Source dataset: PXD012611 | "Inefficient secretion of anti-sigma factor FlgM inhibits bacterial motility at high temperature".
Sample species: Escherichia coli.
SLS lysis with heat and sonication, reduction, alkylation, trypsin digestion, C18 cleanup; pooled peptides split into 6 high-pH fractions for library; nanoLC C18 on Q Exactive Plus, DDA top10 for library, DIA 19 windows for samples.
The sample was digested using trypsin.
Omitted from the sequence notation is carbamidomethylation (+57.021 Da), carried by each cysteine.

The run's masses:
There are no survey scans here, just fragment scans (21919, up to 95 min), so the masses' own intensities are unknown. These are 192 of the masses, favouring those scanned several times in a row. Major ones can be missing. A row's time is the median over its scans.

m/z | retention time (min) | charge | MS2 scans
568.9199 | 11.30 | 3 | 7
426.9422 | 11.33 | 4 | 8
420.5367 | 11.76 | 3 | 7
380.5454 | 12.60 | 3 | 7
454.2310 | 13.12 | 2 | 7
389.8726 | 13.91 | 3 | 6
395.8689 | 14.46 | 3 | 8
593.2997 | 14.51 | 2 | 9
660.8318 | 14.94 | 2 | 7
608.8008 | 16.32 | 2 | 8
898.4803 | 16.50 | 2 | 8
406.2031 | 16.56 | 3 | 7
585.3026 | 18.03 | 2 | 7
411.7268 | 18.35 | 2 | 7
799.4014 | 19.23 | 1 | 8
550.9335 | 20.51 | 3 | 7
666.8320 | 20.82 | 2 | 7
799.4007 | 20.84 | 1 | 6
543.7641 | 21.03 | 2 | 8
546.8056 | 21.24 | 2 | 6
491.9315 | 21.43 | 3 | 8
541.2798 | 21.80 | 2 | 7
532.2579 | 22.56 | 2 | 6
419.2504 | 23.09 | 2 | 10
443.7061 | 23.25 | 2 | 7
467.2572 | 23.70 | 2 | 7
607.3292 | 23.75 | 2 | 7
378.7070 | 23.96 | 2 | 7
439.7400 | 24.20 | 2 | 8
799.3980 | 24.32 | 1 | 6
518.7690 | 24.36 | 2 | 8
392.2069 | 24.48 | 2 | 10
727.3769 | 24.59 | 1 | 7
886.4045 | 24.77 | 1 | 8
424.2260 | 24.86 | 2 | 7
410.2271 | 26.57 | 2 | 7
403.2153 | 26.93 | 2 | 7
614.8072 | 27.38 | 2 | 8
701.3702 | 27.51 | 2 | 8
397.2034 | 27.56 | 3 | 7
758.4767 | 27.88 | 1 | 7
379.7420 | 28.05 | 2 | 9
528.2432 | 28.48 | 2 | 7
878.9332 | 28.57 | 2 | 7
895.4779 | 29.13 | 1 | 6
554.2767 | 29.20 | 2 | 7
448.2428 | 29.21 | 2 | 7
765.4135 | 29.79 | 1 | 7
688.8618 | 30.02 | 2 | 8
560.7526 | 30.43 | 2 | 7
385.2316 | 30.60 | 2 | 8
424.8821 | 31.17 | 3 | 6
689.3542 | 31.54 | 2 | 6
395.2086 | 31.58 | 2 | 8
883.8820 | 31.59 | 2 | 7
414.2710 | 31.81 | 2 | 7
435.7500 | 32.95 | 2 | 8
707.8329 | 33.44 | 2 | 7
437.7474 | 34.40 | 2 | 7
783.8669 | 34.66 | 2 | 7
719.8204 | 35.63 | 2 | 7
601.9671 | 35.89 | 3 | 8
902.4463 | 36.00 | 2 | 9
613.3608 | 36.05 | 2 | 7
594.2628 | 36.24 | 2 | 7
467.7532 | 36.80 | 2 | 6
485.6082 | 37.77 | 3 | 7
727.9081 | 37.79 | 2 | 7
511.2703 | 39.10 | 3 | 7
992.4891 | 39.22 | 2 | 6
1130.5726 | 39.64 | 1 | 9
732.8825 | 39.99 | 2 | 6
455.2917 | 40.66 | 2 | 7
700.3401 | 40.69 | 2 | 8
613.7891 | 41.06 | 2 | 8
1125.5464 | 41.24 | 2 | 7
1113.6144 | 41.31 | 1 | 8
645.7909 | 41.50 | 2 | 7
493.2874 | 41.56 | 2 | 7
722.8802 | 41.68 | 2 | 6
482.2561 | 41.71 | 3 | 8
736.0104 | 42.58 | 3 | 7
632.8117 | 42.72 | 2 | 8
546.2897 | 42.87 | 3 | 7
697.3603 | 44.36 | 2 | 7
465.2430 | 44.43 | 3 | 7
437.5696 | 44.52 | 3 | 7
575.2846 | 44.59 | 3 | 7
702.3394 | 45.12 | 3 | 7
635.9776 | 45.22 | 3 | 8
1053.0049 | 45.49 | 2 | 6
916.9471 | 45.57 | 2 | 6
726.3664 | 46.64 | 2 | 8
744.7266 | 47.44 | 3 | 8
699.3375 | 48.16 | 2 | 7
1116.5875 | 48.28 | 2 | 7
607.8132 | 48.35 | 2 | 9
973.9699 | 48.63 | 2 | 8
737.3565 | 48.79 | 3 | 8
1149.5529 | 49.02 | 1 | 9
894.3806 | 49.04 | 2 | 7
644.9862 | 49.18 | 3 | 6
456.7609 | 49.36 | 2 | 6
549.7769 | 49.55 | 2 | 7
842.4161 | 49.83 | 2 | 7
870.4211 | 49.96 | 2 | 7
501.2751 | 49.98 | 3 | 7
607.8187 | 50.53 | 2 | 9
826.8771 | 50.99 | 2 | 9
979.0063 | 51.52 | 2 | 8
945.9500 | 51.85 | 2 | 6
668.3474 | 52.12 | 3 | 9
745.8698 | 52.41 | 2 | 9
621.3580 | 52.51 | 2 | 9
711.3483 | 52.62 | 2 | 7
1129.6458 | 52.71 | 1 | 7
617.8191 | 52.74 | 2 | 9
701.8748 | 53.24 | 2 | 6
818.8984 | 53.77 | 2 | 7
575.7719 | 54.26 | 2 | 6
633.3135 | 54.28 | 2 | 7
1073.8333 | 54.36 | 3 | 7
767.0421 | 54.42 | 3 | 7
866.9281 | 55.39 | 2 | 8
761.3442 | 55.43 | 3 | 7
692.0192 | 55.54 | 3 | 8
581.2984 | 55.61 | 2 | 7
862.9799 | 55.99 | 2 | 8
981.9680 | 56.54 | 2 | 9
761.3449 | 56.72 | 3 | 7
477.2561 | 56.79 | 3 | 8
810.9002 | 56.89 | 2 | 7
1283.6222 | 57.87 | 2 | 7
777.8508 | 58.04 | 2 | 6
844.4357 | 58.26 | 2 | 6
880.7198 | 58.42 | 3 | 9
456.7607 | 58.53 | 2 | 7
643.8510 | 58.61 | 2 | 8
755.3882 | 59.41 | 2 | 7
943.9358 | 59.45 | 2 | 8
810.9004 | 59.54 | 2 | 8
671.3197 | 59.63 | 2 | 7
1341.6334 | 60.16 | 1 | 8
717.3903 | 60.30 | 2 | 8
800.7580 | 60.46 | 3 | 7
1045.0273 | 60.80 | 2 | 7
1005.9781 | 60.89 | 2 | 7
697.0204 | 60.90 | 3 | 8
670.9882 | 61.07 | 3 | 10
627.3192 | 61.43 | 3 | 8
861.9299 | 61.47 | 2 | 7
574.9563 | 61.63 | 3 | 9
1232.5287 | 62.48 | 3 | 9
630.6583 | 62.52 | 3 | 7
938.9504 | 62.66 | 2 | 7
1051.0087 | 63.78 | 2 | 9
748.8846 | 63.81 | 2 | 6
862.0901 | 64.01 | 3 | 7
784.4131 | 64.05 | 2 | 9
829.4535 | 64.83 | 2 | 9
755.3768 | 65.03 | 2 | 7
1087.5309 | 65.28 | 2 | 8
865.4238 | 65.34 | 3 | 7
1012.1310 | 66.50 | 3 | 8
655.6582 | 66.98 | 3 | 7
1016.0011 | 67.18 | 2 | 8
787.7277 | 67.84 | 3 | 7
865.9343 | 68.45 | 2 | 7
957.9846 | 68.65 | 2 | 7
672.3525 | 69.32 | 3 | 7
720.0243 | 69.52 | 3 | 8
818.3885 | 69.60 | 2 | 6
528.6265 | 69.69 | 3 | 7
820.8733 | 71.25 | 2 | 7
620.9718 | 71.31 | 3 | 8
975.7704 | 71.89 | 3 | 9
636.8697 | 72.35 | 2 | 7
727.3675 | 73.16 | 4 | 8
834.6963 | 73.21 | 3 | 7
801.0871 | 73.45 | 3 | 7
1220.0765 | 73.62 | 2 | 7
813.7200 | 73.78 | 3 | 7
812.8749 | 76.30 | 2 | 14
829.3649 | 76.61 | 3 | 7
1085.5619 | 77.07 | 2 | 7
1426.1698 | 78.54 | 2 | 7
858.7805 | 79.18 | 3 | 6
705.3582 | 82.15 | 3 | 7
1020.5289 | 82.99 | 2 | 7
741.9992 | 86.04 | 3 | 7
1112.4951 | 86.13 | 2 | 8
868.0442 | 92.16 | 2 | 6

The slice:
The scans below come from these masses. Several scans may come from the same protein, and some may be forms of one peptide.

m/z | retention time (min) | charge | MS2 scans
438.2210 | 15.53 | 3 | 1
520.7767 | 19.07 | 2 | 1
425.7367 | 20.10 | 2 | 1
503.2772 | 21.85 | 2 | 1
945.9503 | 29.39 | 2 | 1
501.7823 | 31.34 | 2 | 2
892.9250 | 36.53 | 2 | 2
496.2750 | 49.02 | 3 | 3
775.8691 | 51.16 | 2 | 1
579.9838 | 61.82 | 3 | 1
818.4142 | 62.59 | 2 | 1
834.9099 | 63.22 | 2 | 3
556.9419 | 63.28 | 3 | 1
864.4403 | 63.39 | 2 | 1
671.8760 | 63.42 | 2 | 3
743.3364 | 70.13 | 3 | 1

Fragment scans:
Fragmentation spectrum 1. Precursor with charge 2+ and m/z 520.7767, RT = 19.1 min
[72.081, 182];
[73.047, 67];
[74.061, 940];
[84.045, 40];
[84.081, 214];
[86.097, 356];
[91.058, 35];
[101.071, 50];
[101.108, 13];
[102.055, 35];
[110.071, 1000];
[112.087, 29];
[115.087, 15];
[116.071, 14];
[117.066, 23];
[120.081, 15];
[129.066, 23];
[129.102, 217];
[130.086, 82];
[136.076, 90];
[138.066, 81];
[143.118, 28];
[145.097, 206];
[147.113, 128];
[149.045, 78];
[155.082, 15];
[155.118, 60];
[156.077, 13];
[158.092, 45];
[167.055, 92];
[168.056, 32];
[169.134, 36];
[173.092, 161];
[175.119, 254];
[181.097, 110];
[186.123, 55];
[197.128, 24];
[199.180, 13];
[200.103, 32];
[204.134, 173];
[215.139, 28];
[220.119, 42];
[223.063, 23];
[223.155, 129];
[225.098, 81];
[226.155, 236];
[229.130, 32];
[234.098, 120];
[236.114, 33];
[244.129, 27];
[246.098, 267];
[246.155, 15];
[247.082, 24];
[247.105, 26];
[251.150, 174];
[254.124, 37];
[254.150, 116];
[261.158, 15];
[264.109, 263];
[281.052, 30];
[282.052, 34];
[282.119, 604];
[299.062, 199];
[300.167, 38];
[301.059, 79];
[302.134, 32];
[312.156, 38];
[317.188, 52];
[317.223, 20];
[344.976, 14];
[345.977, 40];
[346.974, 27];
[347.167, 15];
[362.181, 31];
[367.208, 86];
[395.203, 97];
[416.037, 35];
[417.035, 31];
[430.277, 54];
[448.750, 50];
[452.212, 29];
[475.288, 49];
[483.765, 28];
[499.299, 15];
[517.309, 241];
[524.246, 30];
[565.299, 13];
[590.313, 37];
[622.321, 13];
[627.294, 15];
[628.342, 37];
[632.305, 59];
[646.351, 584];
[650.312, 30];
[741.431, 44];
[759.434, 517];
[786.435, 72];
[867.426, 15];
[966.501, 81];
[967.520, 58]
Peptide matches:
* GSHLESLAAR	0.99
From: L-seryl-tRNA(Sec) selenium transferase (selA, P0A822)
Fragment assignments:
mz,ion
175.12,y(1)
246.16,y(2)
430.28,y(4)
517.31,y(5)
646.35,y(6)
759.43,y(7)
448.75,y(8)++
282.12,b(3)
395.20,b(4)
524.25,b(5)
158.09,y(1)-NH3
229.13,y(2)-NH3
300.17,y(3)-NH3
499.30,y(5)-H2O
628.34,y(6)-H2O
741.43,y(7)-H2O
966.50,y(9)-NH3
264.11,b(3)-H2O
117.07,a(2)
254.12,a(3)
367.21,a(4)
223.16,internal-HL-CO
225.10,internal-SH
251.15,internal-HL
84.05,Imm-E-H2O
86.10,Imm-L/I
102.06,Imm-E
110.07,Imm-H
112.09,Imm-R-NH3

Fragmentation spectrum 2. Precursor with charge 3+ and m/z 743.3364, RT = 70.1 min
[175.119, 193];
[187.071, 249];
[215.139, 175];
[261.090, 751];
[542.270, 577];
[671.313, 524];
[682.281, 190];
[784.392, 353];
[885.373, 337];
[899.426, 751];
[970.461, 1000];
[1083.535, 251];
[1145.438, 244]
Peptide matches:
* QQQENAGEMELADLEGFYR	0.90
From: Arginine--tRNA ligase (argS, P11875)
Fragment assignments:
mz,ion
175.12,y(1)
542.27,y(4)
671.31,y(5)
784.39,y(6)
899.43,y(7)
970.46,y(8)
1083.54,y(9)
885.37,b(8)
1145.44,b(10)
682.28,b(6)-NH3
187.07,internal-GE
261.09,internal-EM

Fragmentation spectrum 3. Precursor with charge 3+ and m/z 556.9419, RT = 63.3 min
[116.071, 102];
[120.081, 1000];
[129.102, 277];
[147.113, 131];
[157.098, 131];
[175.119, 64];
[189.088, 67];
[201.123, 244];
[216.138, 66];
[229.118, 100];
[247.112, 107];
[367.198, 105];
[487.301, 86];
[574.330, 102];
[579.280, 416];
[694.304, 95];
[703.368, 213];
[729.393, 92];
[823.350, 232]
Peptide matches:
* GGTTVIAFVEDPDGYK	0.90
From: Lactoylglutathione lyase (gloA, P0AC82)
Fragment assignments:
mz,ion
147.11,y(1)
367.20,y(3)
579.28,y(5)
694.30,y(6)
823.35,y(7)
129.10,y(1)-H2O
729.39,b(8)-H2O
201.12,internal-TV
229.12,internal-VE
120.08,Imm-F

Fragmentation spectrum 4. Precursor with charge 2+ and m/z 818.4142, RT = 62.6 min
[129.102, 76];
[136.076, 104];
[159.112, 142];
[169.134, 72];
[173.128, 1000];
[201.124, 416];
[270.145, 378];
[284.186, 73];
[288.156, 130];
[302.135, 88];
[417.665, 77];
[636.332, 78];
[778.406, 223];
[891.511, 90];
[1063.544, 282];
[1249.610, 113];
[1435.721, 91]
Peptide matches:
* TVSVDAGDIAAFNDLK	0.90
From: N-acetylgalactosamine-specific phosphotransferase enzyme IIB component 2 (agaV, P42904)
Fragment assignments:
mz,ion
636.33,y(5)
778.41,y(7)
891.51,y(8)
1063.54,y(10)
1249.61,y(12)
1435.72,y(14)
201.12,b(2)
288.16,b(3)
129.10,y(1)-H2O
270.15,b(3)-H2O
173.13,a(2)
302.14,internal-SVD

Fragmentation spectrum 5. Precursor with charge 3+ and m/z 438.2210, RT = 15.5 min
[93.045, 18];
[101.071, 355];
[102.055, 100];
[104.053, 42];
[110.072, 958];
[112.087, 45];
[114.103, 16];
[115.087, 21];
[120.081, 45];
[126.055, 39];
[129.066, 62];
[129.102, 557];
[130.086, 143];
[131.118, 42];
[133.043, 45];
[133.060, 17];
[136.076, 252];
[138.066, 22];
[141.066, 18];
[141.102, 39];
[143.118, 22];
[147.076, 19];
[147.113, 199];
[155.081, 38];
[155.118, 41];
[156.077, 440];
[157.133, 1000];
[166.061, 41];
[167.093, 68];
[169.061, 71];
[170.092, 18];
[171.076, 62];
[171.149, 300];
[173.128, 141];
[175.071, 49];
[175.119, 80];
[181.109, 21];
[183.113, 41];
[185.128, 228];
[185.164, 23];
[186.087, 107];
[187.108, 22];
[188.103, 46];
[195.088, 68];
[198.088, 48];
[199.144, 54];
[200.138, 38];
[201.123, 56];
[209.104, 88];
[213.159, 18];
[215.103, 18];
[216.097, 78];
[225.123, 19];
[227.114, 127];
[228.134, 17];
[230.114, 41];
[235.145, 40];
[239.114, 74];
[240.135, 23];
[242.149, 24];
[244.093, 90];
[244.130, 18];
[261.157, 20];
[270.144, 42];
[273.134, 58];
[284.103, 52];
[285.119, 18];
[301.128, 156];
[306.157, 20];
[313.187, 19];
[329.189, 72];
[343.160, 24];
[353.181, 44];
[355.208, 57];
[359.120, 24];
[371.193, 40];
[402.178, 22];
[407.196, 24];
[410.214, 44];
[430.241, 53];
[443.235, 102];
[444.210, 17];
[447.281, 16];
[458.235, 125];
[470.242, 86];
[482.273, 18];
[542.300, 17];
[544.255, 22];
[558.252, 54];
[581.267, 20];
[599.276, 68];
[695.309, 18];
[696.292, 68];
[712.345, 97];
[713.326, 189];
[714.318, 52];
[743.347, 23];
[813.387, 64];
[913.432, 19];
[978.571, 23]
Peptide matches:
* ALQSSINEDKAH	0.99
From: UPF0352 protein YejL (yejL, P0AD26)
Fragment assignments:
mz,ion
156.08,y(1)
227.11,y(2)
355.21,y(3)
470.24,y(4)
599.28,y(5)
713.33,y(6)
913.43,y(8)
185.13,b(2)
313.19,b(3)
138.07,y(1)-H2O
209.10,y(2)-H2O
581.27,y(5)-H2O
695.31,y(6)-H2O
696.29,y(6)-NH3
157.13,a(2)
359.12,internal-NED
444.21,internal-SINE
101.07,Imm-Q
102.06,Imm-E
110.07,Imm-H

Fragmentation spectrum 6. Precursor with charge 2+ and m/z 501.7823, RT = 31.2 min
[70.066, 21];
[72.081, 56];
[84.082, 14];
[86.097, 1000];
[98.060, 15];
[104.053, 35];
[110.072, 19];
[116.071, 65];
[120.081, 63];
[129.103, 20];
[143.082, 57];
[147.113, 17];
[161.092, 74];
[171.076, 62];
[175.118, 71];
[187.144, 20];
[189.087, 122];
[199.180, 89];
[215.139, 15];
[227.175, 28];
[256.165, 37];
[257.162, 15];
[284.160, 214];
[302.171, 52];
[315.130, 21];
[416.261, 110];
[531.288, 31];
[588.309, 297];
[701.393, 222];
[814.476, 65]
Peptide matches:
* STIIGDAAVR	0.99
From: Arginine--tRNA ligase (argS, P11875)
Fragment assignments:
mz,ion
175.12,y(1)
416.26,y(4)
531.29,y(5)
588.31,y(6)
701.39,y(7)
814.48,y(8)
189.09,b(2)
302.17,b(3)
257.16,y(2)-NH3
171.08,b(2)-H2O
284.16,b(3)-H2O
161.09,a(2)
143.08,internal-AA
187.14,internal-TI-CO
199.18,internal-II-CO
215.14,internal-TI
227.18,internal-II
315.13,internal-GDAA
72.08,Imm-V
86.10,Imm-L/I

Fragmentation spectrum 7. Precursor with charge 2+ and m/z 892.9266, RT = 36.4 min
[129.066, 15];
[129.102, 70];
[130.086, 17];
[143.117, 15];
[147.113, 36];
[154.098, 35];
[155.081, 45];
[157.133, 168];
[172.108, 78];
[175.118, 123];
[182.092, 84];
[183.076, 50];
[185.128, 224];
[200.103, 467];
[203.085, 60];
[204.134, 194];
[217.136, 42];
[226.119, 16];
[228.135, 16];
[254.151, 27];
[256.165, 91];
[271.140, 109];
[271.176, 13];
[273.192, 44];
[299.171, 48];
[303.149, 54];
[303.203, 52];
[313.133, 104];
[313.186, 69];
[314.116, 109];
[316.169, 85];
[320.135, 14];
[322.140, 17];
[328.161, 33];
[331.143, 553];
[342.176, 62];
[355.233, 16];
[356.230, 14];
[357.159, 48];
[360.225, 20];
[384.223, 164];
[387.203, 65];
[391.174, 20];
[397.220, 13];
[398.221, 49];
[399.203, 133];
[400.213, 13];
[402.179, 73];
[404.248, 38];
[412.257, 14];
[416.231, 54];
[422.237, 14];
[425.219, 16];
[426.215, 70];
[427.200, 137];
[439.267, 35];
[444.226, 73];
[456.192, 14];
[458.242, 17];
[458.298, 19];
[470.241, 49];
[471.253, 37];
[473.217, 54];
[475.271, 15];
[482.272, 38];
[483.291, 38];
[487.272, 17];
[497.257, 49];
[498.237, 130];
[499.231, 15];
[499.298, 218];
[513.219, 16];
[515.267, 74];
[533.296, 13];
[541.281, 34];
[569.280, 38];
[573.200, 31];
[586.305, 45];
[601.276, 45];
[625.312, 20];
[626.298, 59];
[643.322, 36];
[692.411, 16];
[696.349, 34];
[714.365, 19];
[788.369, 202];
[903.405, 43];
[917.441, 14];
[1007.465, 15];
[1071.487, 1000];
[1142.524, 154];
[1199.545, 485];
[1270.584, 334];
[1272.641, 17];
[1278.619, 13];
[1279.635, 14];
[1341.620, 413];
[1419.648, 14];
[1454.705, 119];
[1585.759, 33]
Peptide matches:
* QAMIAAGAPADCEPQVR	0.99
From: Arginine--tRNA ligase (argS, P11875)
Fragment assignments:
mz,ion
175.12,y(1)
499.30,y(4)
788.37,y(6)
903.41,y(7)
1071.49,y(9)
1142.52,y(10)
1199.55,y(11)
1270.58,y(12)
1341.62,y(13)
1454.71,y(14)
200.10,b(2)
331.14,b(3)
444.23,b(4)
515.27,b(5)
586.31,b(6)
643.32,b(7)
714.37,b(8)
482.27,y(4)-NH3
182.09,b(2)-H2O
183.08,b(2)-NH3
313.13,b(3)-H2O
314.12,b(3)-NH3
426.22,b(4)-H2O
427.20,b(4)-NH3
497.26,b(5)-H2O
498.24,b(5)-NH3
569.28,b(6)-NH3
625.31,b(7)-H2O
626.30,b(7)-NH3
696.35,b(8)-H2O
172.11,a(2)
303.15,a(3)
416.23,a(4)
487.27,a(5)
129.07,internal-AG
157.13,internal-IA-CO
185.13,internal-IA
203.09,internal-AM
226.12,internal-PQ
228.14,internal-QV
256.17,internal-IAA
271.14,internal-AAGA
313.19,internal-IAAG
316.17,internal-AMI
387.20,internal-AMIA
573.20,internal-PADCE

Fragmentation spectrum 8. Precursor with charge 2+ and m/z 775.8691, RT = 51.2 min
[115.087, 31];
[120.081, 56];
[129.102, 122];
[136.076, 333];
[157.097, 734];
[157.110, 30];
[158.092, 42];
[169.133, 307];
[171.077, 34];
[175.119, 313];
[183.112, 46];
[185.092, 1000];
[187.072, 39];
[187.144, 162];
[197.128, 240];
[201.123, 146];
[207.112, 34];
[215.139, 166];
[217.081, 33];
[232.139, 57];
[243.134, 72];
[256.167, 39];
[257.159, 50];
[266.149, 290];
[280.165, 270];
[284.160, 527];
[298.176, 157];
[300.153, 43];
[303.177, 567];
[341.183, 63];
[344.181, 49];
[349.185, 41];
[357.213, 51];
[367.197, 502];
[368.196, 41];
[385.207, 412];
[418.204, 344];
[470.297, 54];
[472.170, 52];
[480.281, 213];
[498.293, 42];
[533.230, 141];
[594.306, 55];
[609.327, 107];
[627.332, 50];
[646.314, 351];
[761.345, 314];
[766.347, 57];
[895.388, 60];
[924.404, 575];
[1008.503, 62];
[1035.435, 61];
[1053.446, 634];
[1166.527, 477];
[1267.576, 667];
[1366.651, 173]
Peptide matches:
* SPVTLEYDLDDAGR	0.99
From: L-seryl-tRNA(Sec) selenium transferase (selA, P0A822)
Fragment assignments:
mz,ion
175.12,y(1)
232.14,y(2)
303.18,y(3)
418.20,y(4)
533.23,y(5)
646.31,y(6)
761.35,y(7)
924.40,y(8)
1053.45,y(9)
1166.53,y(10)
1267.58,y(11)
1366.65,y(12)
185.09,b(2)
284.16,b(3)
385.21,b(4)
498.29,b(5)
627.33,b(6)
157.11,y(1)-H2O
158.09,y(1)-NH3
1035.44,y(9)-H2O
266.15,b(3)-H2O
367.20,b(4)-H2O
480.28,b(5)-H2O
609.33,b(6)-H2O
157.10,a(2)
256.17,a(3)
357.21,a(4)
470.30,a(5)
169.13,internal-PV-CO
183.11,internal-VT-H2O
187.07,internal-DA
187.14,internal-TL-CO
197.13,internal-PV
201.12,internal-VT
215.14,internal-TL
243.13,internal-LE
280.17,internal-PVT-H2O
298.18,internal-PVT
344.18,internal-TLE
136.08,Imm-Y

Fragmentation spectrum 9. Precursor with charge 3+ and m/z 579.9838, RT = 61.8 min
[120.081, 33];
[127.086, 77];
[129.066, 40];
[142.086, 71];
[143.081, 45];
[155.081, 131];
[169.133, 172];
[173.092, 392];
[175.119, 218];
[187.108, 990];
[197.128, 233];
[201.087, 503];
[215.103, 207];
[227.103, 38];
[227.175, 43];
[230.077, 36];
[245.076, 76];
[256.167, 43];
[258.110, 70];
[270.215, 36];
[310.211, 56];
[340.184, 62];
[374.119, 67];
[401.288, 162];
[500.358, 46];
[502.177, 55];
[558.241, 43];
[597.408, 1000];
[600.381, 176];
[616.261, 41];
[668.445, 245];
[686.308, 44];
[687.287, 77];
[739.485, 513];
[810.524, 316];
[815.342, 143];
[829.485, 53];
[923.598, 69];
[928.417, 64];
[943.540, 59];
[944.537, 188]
Peptide matches:
* AEIDEEQLAAAPVIIR	0.99
From: Arginine--tRNA ligase (argS, P11875)
Fragment assignments:
mz,ion
175.12,y(1)
401.29,y(3)
500.36,y(4)
597.41,y(5)
668.45,y(6)
739.49,y(7)
810.52,y(8)
923.60,y(9)
201.09,b(2)
558.24,b(5)
687.29,b(6)
815.34,b(7)
928.42,b(8)
173.09,a(2)
143.08,internal-AA
169.13,internal-PV-CO
197.13,internal-PV
227.18,internal-II
245.08,internal-DE
256.17,internal-LAA
258.11,internal-EQ
310.21,internal-PVI
374.12,internal-DEE
502.18,internal-DEEQ

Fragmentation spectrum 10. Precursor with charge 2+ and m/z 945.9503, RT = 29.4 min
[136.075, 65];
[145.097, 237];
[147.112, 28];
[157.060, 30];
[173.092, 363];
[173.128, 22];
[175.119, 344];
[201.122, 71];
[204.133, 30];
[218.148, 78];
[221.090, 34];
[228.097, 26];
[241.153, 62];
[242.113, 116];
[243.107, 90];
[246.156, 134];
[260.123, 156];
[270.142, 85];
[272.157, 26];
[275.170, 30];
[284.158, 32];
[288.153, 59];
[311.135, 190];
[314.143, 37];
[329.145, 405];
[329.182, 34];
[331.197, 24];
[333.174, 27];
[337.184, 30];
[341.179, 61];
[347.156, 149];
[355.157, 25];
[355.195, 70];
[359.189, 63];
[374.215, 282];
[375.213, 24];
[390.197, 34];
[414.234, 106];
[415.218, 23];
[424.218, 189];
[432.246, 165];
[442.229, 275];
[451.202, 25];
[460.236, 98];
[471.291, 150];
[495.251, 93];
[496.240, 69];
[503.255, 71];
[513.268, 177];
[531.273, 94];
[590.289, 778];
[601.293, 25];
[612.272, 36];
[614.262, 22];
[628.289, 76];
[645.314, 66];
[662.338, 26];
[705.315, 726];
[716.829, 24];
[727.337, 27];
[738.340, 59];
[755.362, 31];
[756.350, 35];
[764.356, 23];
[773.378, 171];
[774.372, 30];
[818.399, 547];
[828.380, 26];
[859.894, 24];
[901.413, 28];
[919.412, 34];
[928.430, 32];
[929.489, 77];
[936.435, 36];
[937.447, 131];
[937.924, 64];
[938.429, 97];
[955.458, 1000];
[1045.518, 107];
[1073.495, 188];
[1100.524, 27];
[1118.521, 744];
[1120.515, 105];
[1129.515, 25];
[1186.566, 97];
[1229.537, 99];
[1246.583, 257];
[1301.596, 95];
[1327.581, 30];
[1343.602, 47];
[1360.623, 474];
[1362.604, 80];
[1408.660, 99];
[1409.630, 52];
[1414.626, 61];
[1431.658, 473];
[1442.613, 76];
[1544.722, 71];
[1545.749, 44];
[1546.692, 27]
Peptide matches:
* TASSLANQYHIDSEQAR	0.99
From: Exopolyphosphatase (ppx, P0AFL8)
Fragment assignments:
mz,ion
175.12,y(1)
246.16,y(2)
374.22,y(3)
503.26,y(4)
590.29,y(5)
705.32,y(6)
818.40,y(7)
955.46,y(8)
1118.52,y(9)
1246.58,y(10)
1360.62,y(11)
1431.66,y(12)
173.09,b(2)
260.12,b(3)
347.16,b(4)
460.24,b(5)
531.27,b(6)
645.31,b(7)
773.38,b(8)
936.44,b(9)
1073.50,b(10)
1301.60,b(12)
938.43,y(8)-NH3
1343.60,y(11)-NH3
1414.63,y(12)-NH3
764.36,y(13)-NH3++
242.11,b(3)-H2O
329.15,b(4)-H2O
442.23,b(5)-H2O
513.27,b(6)-H2O
628.29,b(7)-NH3
755.36,b(8)-H2O
756.35,b(8)-NH3
919.41,b(9)-NH3
145.10,a(2)
432.25,a(5)
173.13,internal-SL-CO
201.12,internal-SL
243.11,internal-NQ
270.14,internal-SSL-H2O
272.16,internal-SLA
288.15,internal-SSL
314.14,internal-ANQ
359.19,internal-ASSL
136.08,Imm-Y

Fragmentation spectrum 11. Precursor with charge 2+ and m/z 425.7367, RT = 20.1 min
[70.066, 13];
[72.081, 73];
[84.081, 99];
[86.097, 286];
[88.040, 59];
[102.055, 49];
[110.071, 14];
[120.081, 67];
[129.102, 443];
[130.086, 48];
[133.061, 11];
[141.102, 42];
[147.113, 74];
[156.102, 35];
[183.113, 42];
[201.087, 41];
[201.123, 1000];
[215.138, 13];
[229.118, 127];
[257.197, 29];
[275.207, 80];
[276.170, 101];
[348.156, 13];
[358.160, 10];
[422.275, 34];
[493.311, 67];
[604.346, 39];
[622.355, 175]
Peptide matches:
* DIEAFKK	0.99
From: PTS system mannose-specific EIIAB component (manX, P69799)
Fragment assignments:
mz,ion
147.11,y(1)
275.21,y(2)
422.28,y(3)
493.31,y(4)
622.36,y(5)
229.12,b(2)
358.16,b(3)
129.10,y(1)-H2O
130.09,y(1)-NH3
257.20,y(2)-H2O
604.35,y(5)-H2O
88.04,a(1)
201.12,a(2)
201.09,internal-EA
276.17,internal-FK
348.16,internal-EAF
84.08,Imm-K-NH3
86.10,Imm-L/I
102.06,Imm-E
120.08,Imm-F

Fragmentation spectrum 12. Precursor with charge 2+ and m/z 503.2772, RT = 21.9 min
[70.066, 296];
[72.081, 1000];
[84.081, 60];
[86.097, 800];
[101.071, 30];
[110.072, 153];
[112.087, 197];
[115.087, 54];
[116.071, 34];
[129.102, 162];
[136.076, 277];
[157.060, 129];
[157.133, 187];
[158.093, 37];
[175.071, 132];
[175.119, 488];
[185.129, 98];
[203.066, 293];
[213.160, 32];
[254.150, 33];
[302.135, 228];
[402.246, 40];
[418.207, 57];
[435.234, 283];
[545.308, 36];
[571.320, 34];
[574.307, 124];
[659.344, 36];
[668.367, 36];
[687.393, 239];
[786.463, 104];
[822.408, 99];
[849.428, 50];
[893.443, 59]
Peptide matches:
* SDVLRPYR	0.99
From: Protein YrdA (yrdA, P0A9W9)
Fragment assignments:
mz,ion
175.12,y(1)
435.23,y(3)
402.25,y(6)++
203.07,b(2)
302.14,b(3)
571.32,b(5)
668.37,b(6)
158.09,y(1)-NH3
418.21,y(3)-NH3
574.31,y(4)-NH3
687.39,y(5)-NH3
786.46,y(6)-NH3
175.07,a(2)
213.16,internal-VL
70.07,Imm-P
72.08,Imm-V
86.10,Imm-L/I
112.09,Imm-R-NH3
136.08,Imm-Y

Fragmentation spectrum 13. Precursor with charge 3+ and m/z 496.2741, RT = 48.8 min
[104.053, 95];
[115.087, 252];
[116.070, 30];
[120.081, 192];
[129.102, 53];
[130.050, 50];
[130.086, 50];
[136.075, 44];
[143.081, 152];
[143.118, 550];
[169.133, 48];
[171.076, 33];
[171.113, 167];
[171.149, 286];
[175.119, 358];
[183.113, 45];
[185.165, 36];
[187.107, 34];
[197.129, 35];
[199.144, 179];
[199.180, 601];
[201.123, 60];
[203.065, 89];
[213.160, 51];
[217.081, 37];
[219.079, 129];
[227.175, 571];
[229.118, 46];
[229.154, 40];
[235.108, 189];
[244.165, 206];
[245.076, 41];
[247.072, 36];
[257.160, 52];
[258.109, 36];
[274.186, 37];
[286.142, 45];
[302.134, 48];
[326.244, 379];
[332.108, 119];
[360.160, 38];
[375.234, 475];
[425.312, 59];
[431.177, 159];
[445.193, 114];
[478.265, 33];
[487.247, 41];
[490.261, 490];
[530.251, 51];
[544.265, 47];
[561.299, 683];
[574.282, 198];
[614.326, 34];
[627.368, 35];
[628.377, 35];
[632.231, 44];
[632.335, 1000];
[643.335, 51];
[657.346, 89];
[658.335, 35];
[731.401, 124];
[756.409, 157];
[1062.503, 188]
Peptide matches:
* IIVVSDEVAADTVR	0.99
From: PTS system mannose-specific EIIAB component (manX, P69799)
Fragment assignments:
mz,ion
175.12,y(1)
274.19,y(2)
375.23,y(3)
490.26,y(4)
561.30,y(5)
632.34,y(6)
731.40,y(7)
1062.50,y(10)
227.18,b(2)
326.24,b(3)
425.31,b(4)
627.37,b(6)
756.41,b(7)
257.16,y(2)-NH3
544.27,y(5)-NH3
614.33,y(6)-H2O
199.18,a(2)
115.09,internal-AA-CO
143.08,internal-AA
143.12,internal-VA-CO
171.11,internal-VA
171.15,internal-VV-CO
183.11,internal-TV-H2O
185.17,internal-IV-CO
187.11,internal-VS
199.14,internal-VV
201.12,internal-TV
203.07,internal-SD
213.16,internal-IV
217.08,internal-DT
229.12,internal-EV
245.08,internal-DE
258.11,internal-AAD
302.13,internal-VSD
332.11,internal-SDE
431.18,internal-VSDE

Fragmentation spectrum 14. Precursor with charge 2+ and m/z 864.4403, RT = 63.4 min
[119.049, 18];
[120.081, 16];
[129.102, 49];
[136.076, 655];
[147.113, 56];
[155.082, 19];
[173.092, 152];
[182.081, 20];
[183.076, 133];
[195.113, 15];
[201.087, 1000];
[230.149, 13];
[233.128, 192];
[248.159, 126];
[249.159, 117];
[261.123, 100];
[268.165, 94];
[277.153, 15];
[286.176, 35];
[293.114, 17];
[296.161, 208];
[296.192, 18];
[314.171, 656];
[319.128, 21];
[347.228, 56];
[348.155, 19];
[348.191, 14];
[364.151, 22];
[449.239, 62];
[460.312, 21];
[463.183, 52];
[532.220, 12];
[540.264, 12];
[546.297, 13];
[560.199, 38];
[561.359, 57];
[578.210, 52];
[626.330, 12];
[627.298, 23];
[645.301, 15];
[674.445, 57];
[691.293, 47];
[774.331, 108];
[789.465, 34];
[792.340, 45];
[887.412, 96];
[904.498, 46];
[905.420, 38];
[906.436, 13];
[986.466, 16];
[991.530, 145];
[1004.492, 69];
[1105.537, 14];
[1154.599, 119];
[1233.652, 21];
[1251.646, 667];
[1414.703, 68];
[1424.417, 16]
Peptide matches:
* EALYPYSDDLTIVTK	0.99
From: Pyridoxine 4-dehydrogenase (pdxI, P25906)
Fragment assignments:
mz,ion
147.11,y(1)
248.16,y(2)
347.23,y(3)
460.31,y(4)
561.36,y(5)
674.45,y(6)
789.47,y(7)
904.50,y(8)
991.53,y(9)
1154.60,y(10)
1251.65,y(11)
626.33,y(11)++
1414.70,y(12)
201.09,b(2)
314.17,b(3)
129.10,y(1)-H2O
230.15,y(2)-H2O
183.08,b(2)-H2O
296.16,b(3)-H2O
173.09,a(2)
286.18,a(3)
233.13,internal-YP-CO
249.16,internal-LY-CO
261.12,internal-YP
277.15,internal-LY
348.16,internal-PYS
348.19,internal-ALY
463.18,internal-PYSD
578.21,internal-PYSDD
691.29,internal-PYSDDL
136.08,Imm-Y

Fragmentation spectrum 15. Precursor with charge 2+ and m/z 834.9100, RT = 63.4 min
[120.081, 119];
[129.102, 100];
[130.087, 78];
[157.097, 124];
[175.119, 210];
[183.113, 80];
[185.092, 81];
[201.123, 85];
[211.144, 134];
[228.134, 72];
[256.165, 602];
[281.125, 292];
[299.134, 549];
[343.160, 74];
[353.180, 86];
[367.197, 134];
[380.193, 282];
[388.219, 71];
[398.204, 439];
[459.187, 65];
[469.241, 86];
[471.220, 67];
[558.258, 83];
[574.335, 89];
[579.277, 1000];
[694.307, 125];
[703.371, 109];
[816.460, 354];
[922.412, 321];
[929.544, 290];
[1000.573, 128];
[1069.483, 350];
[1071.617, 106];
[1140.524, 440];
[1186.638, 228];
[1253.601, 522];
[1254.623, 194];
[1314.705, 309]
The same neutral mass as scan 3, at another charge and at about the same time. Recurring here: that scan's y(3), y(5) and y(6).
Peptide matches:
* GGTTVIAFVEDPDGYK	0.90
From: Lactoylglutathione lyase (gloA, P0AC82)
Fragment assignments:
mz,ion
367.20,y(3)
579.28,y(5)
694.31,y(6)
922.41,y(8)
1069.48,y(9)
1140.52,y(10)
1253.60,y(11)
129.10,y(1)-H2O
130.09,y(1)-NH3
299.13,b(4)-H2O
398.20,b(5)-H2O
183.11,internal-TV-H2O
201.12,internal-TV
120.08,Imm-F
Probably co-isolated: GVVVQDAALLESGAAIR (2+), giving b(2) 157.10, y(1) 175.12, b(3) 256.17, y(7) 703.37, y(8) 816.46, y(9) 929.54, y(10) 1000.57, y(11) 1071.62, y(12) 1186.64, y(13) 1314.71

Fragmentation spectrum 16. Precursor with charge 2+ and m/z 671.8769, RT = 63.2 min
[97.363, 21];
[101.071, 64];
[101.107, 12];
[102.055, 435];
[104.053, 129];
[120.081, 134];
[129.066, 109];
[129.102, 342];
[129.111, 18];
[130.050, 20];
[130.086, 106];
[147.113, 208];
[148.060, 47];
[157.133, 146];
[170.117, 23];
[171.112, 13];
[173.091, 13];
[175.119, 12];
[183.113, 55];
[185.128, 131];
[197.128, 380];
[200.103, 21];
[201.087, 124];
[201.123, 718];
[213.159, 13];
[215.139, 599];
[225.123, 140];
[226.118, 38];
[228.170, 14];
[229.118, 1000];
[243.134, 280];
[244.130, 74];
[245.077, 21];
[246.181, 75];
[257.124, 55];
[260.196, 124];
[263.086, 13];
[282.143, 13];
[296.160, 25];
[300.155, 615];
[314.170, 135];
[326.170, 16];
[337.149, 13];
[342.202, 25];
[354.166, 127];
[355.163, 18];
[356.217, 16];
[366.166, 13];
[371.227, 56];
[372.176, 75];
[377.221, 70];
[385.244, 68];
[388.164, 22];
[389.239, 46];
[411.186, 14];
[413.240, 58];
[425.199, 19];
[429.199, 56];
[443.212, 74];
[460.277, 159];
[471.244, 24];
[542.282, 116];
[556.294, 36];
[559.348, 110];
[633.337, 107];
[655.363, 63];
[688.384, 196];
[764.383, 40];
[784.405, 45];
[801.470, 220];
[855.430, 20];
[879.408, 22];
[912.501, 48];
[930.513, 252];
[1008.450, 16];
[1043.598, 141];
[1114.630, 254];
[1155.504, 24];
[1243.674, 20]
Peptide matches:
* VEALEIEVAELK	0.99
From: UPF0502 protein YceH (yceH, Q8X8M9)
Fragment assignments:
mz,ion
147.11,y(1)
260.20,y(2)
389.24,y(3)
460.28,y(4)
559.35,y(5)
688.38,y(6)
801.47,y(7)
930.51,y(8)
1043.60,y(9)
1114.63,y(10)
1243.67,y(11)
229.12,b(2)
300.16,b(3)
413.24,b(4)
542.28,b(5)
655.36,b(6)
784.41,b(7)
129.10,y(1)-H2O
130.09,y(1)-NH3
371.23,y(3)-H2O
912.50,y(8)-H2O
282.14,b(3)-H2O
201.12,a(2)
385.24,a(4)
157.13,internal-AL-CO
171.11,internal-VA
173.09,internal-EA-CO
185.13,internal-AL
201.09,internal-EA
215.14,internal-LE-CO
225.12,internal-LE-H2O
243.13,internal-LE
296.16,internal-EAL-H2O
314.17,internal-EAL
342.20,internal-IEV
354.17,internal-EIE-H2O
356.22,internal-LEI
372.18,internal-EIE
429.20,internal-EVAE
443.21,internal-EALE
471.24,internal-EIEV
101.11,Imm-K
102.06,Imm-E

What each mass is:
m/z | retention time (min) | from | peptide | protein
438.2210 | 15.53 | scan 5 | ALQSSINEDKAH | yejL
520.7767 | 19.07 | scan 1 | GSHLESLAAR | selA
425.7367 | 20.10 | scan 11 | DIEAFKK | manX
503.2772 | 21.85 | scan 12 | SDVLRPYR | yrdA
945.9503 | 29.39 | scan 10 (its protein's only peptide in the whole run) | TASSLANQYHIDSEQAR | ppx (rests on one peptide)
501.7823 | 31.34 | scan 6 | STIIGDAAVR | argS
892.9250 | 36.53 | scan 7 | QAMIAAGAPADCEPQVR | argS
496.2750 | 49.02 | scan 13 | IIVVSDEVAADTVR | manX
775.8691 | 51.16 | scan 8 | SPVTLEYDLDDAGR | selA
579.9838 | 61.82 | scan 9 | AEIDEEQLAAAPVIIR | argS
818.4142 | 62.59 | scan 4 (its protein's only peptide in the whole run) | TVSVDAGDIAAFNDLK | agaV (rests on one peptide)
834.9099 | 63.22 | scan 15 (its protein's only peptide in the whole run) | GGTTVIAFVEDPDGYK | gloA (rests on one peptide)
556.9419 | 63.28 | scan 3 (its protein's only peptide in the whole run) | GGTTVIAFVEDPDGYK | gloA (rests on one peptide)
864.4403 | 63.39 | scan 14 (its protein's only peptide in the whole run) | EALYPYSDDLTIVTK | pdxI (rests on one peptide)
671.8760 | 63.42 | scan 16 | VEALEIEVAELK | yceH
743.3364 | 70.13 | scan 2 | QQQENAGEMELADLEGFYR | argS

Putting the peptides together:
- Scans 1 and 8: 2 peptides of L-seryl-tRNA(Sec) selenium transferase (selA, P0A822). These scans cover residues 114-127 and 418-427 of its 463 residues.
- Scans 2, 6, 7 and 9: 4 peptides of Arginine--tRNA ligase (argS, P11875). These scans cover residues 13-29, 135-144, 176-194 and 474-489 of its 577 residues.
- Scans 11 and 13: 2 peptides of PTS system mannose-specific EIIAB component (manX, P69799). These scans cover residues 191-204 and 287-293 of its 323 residues.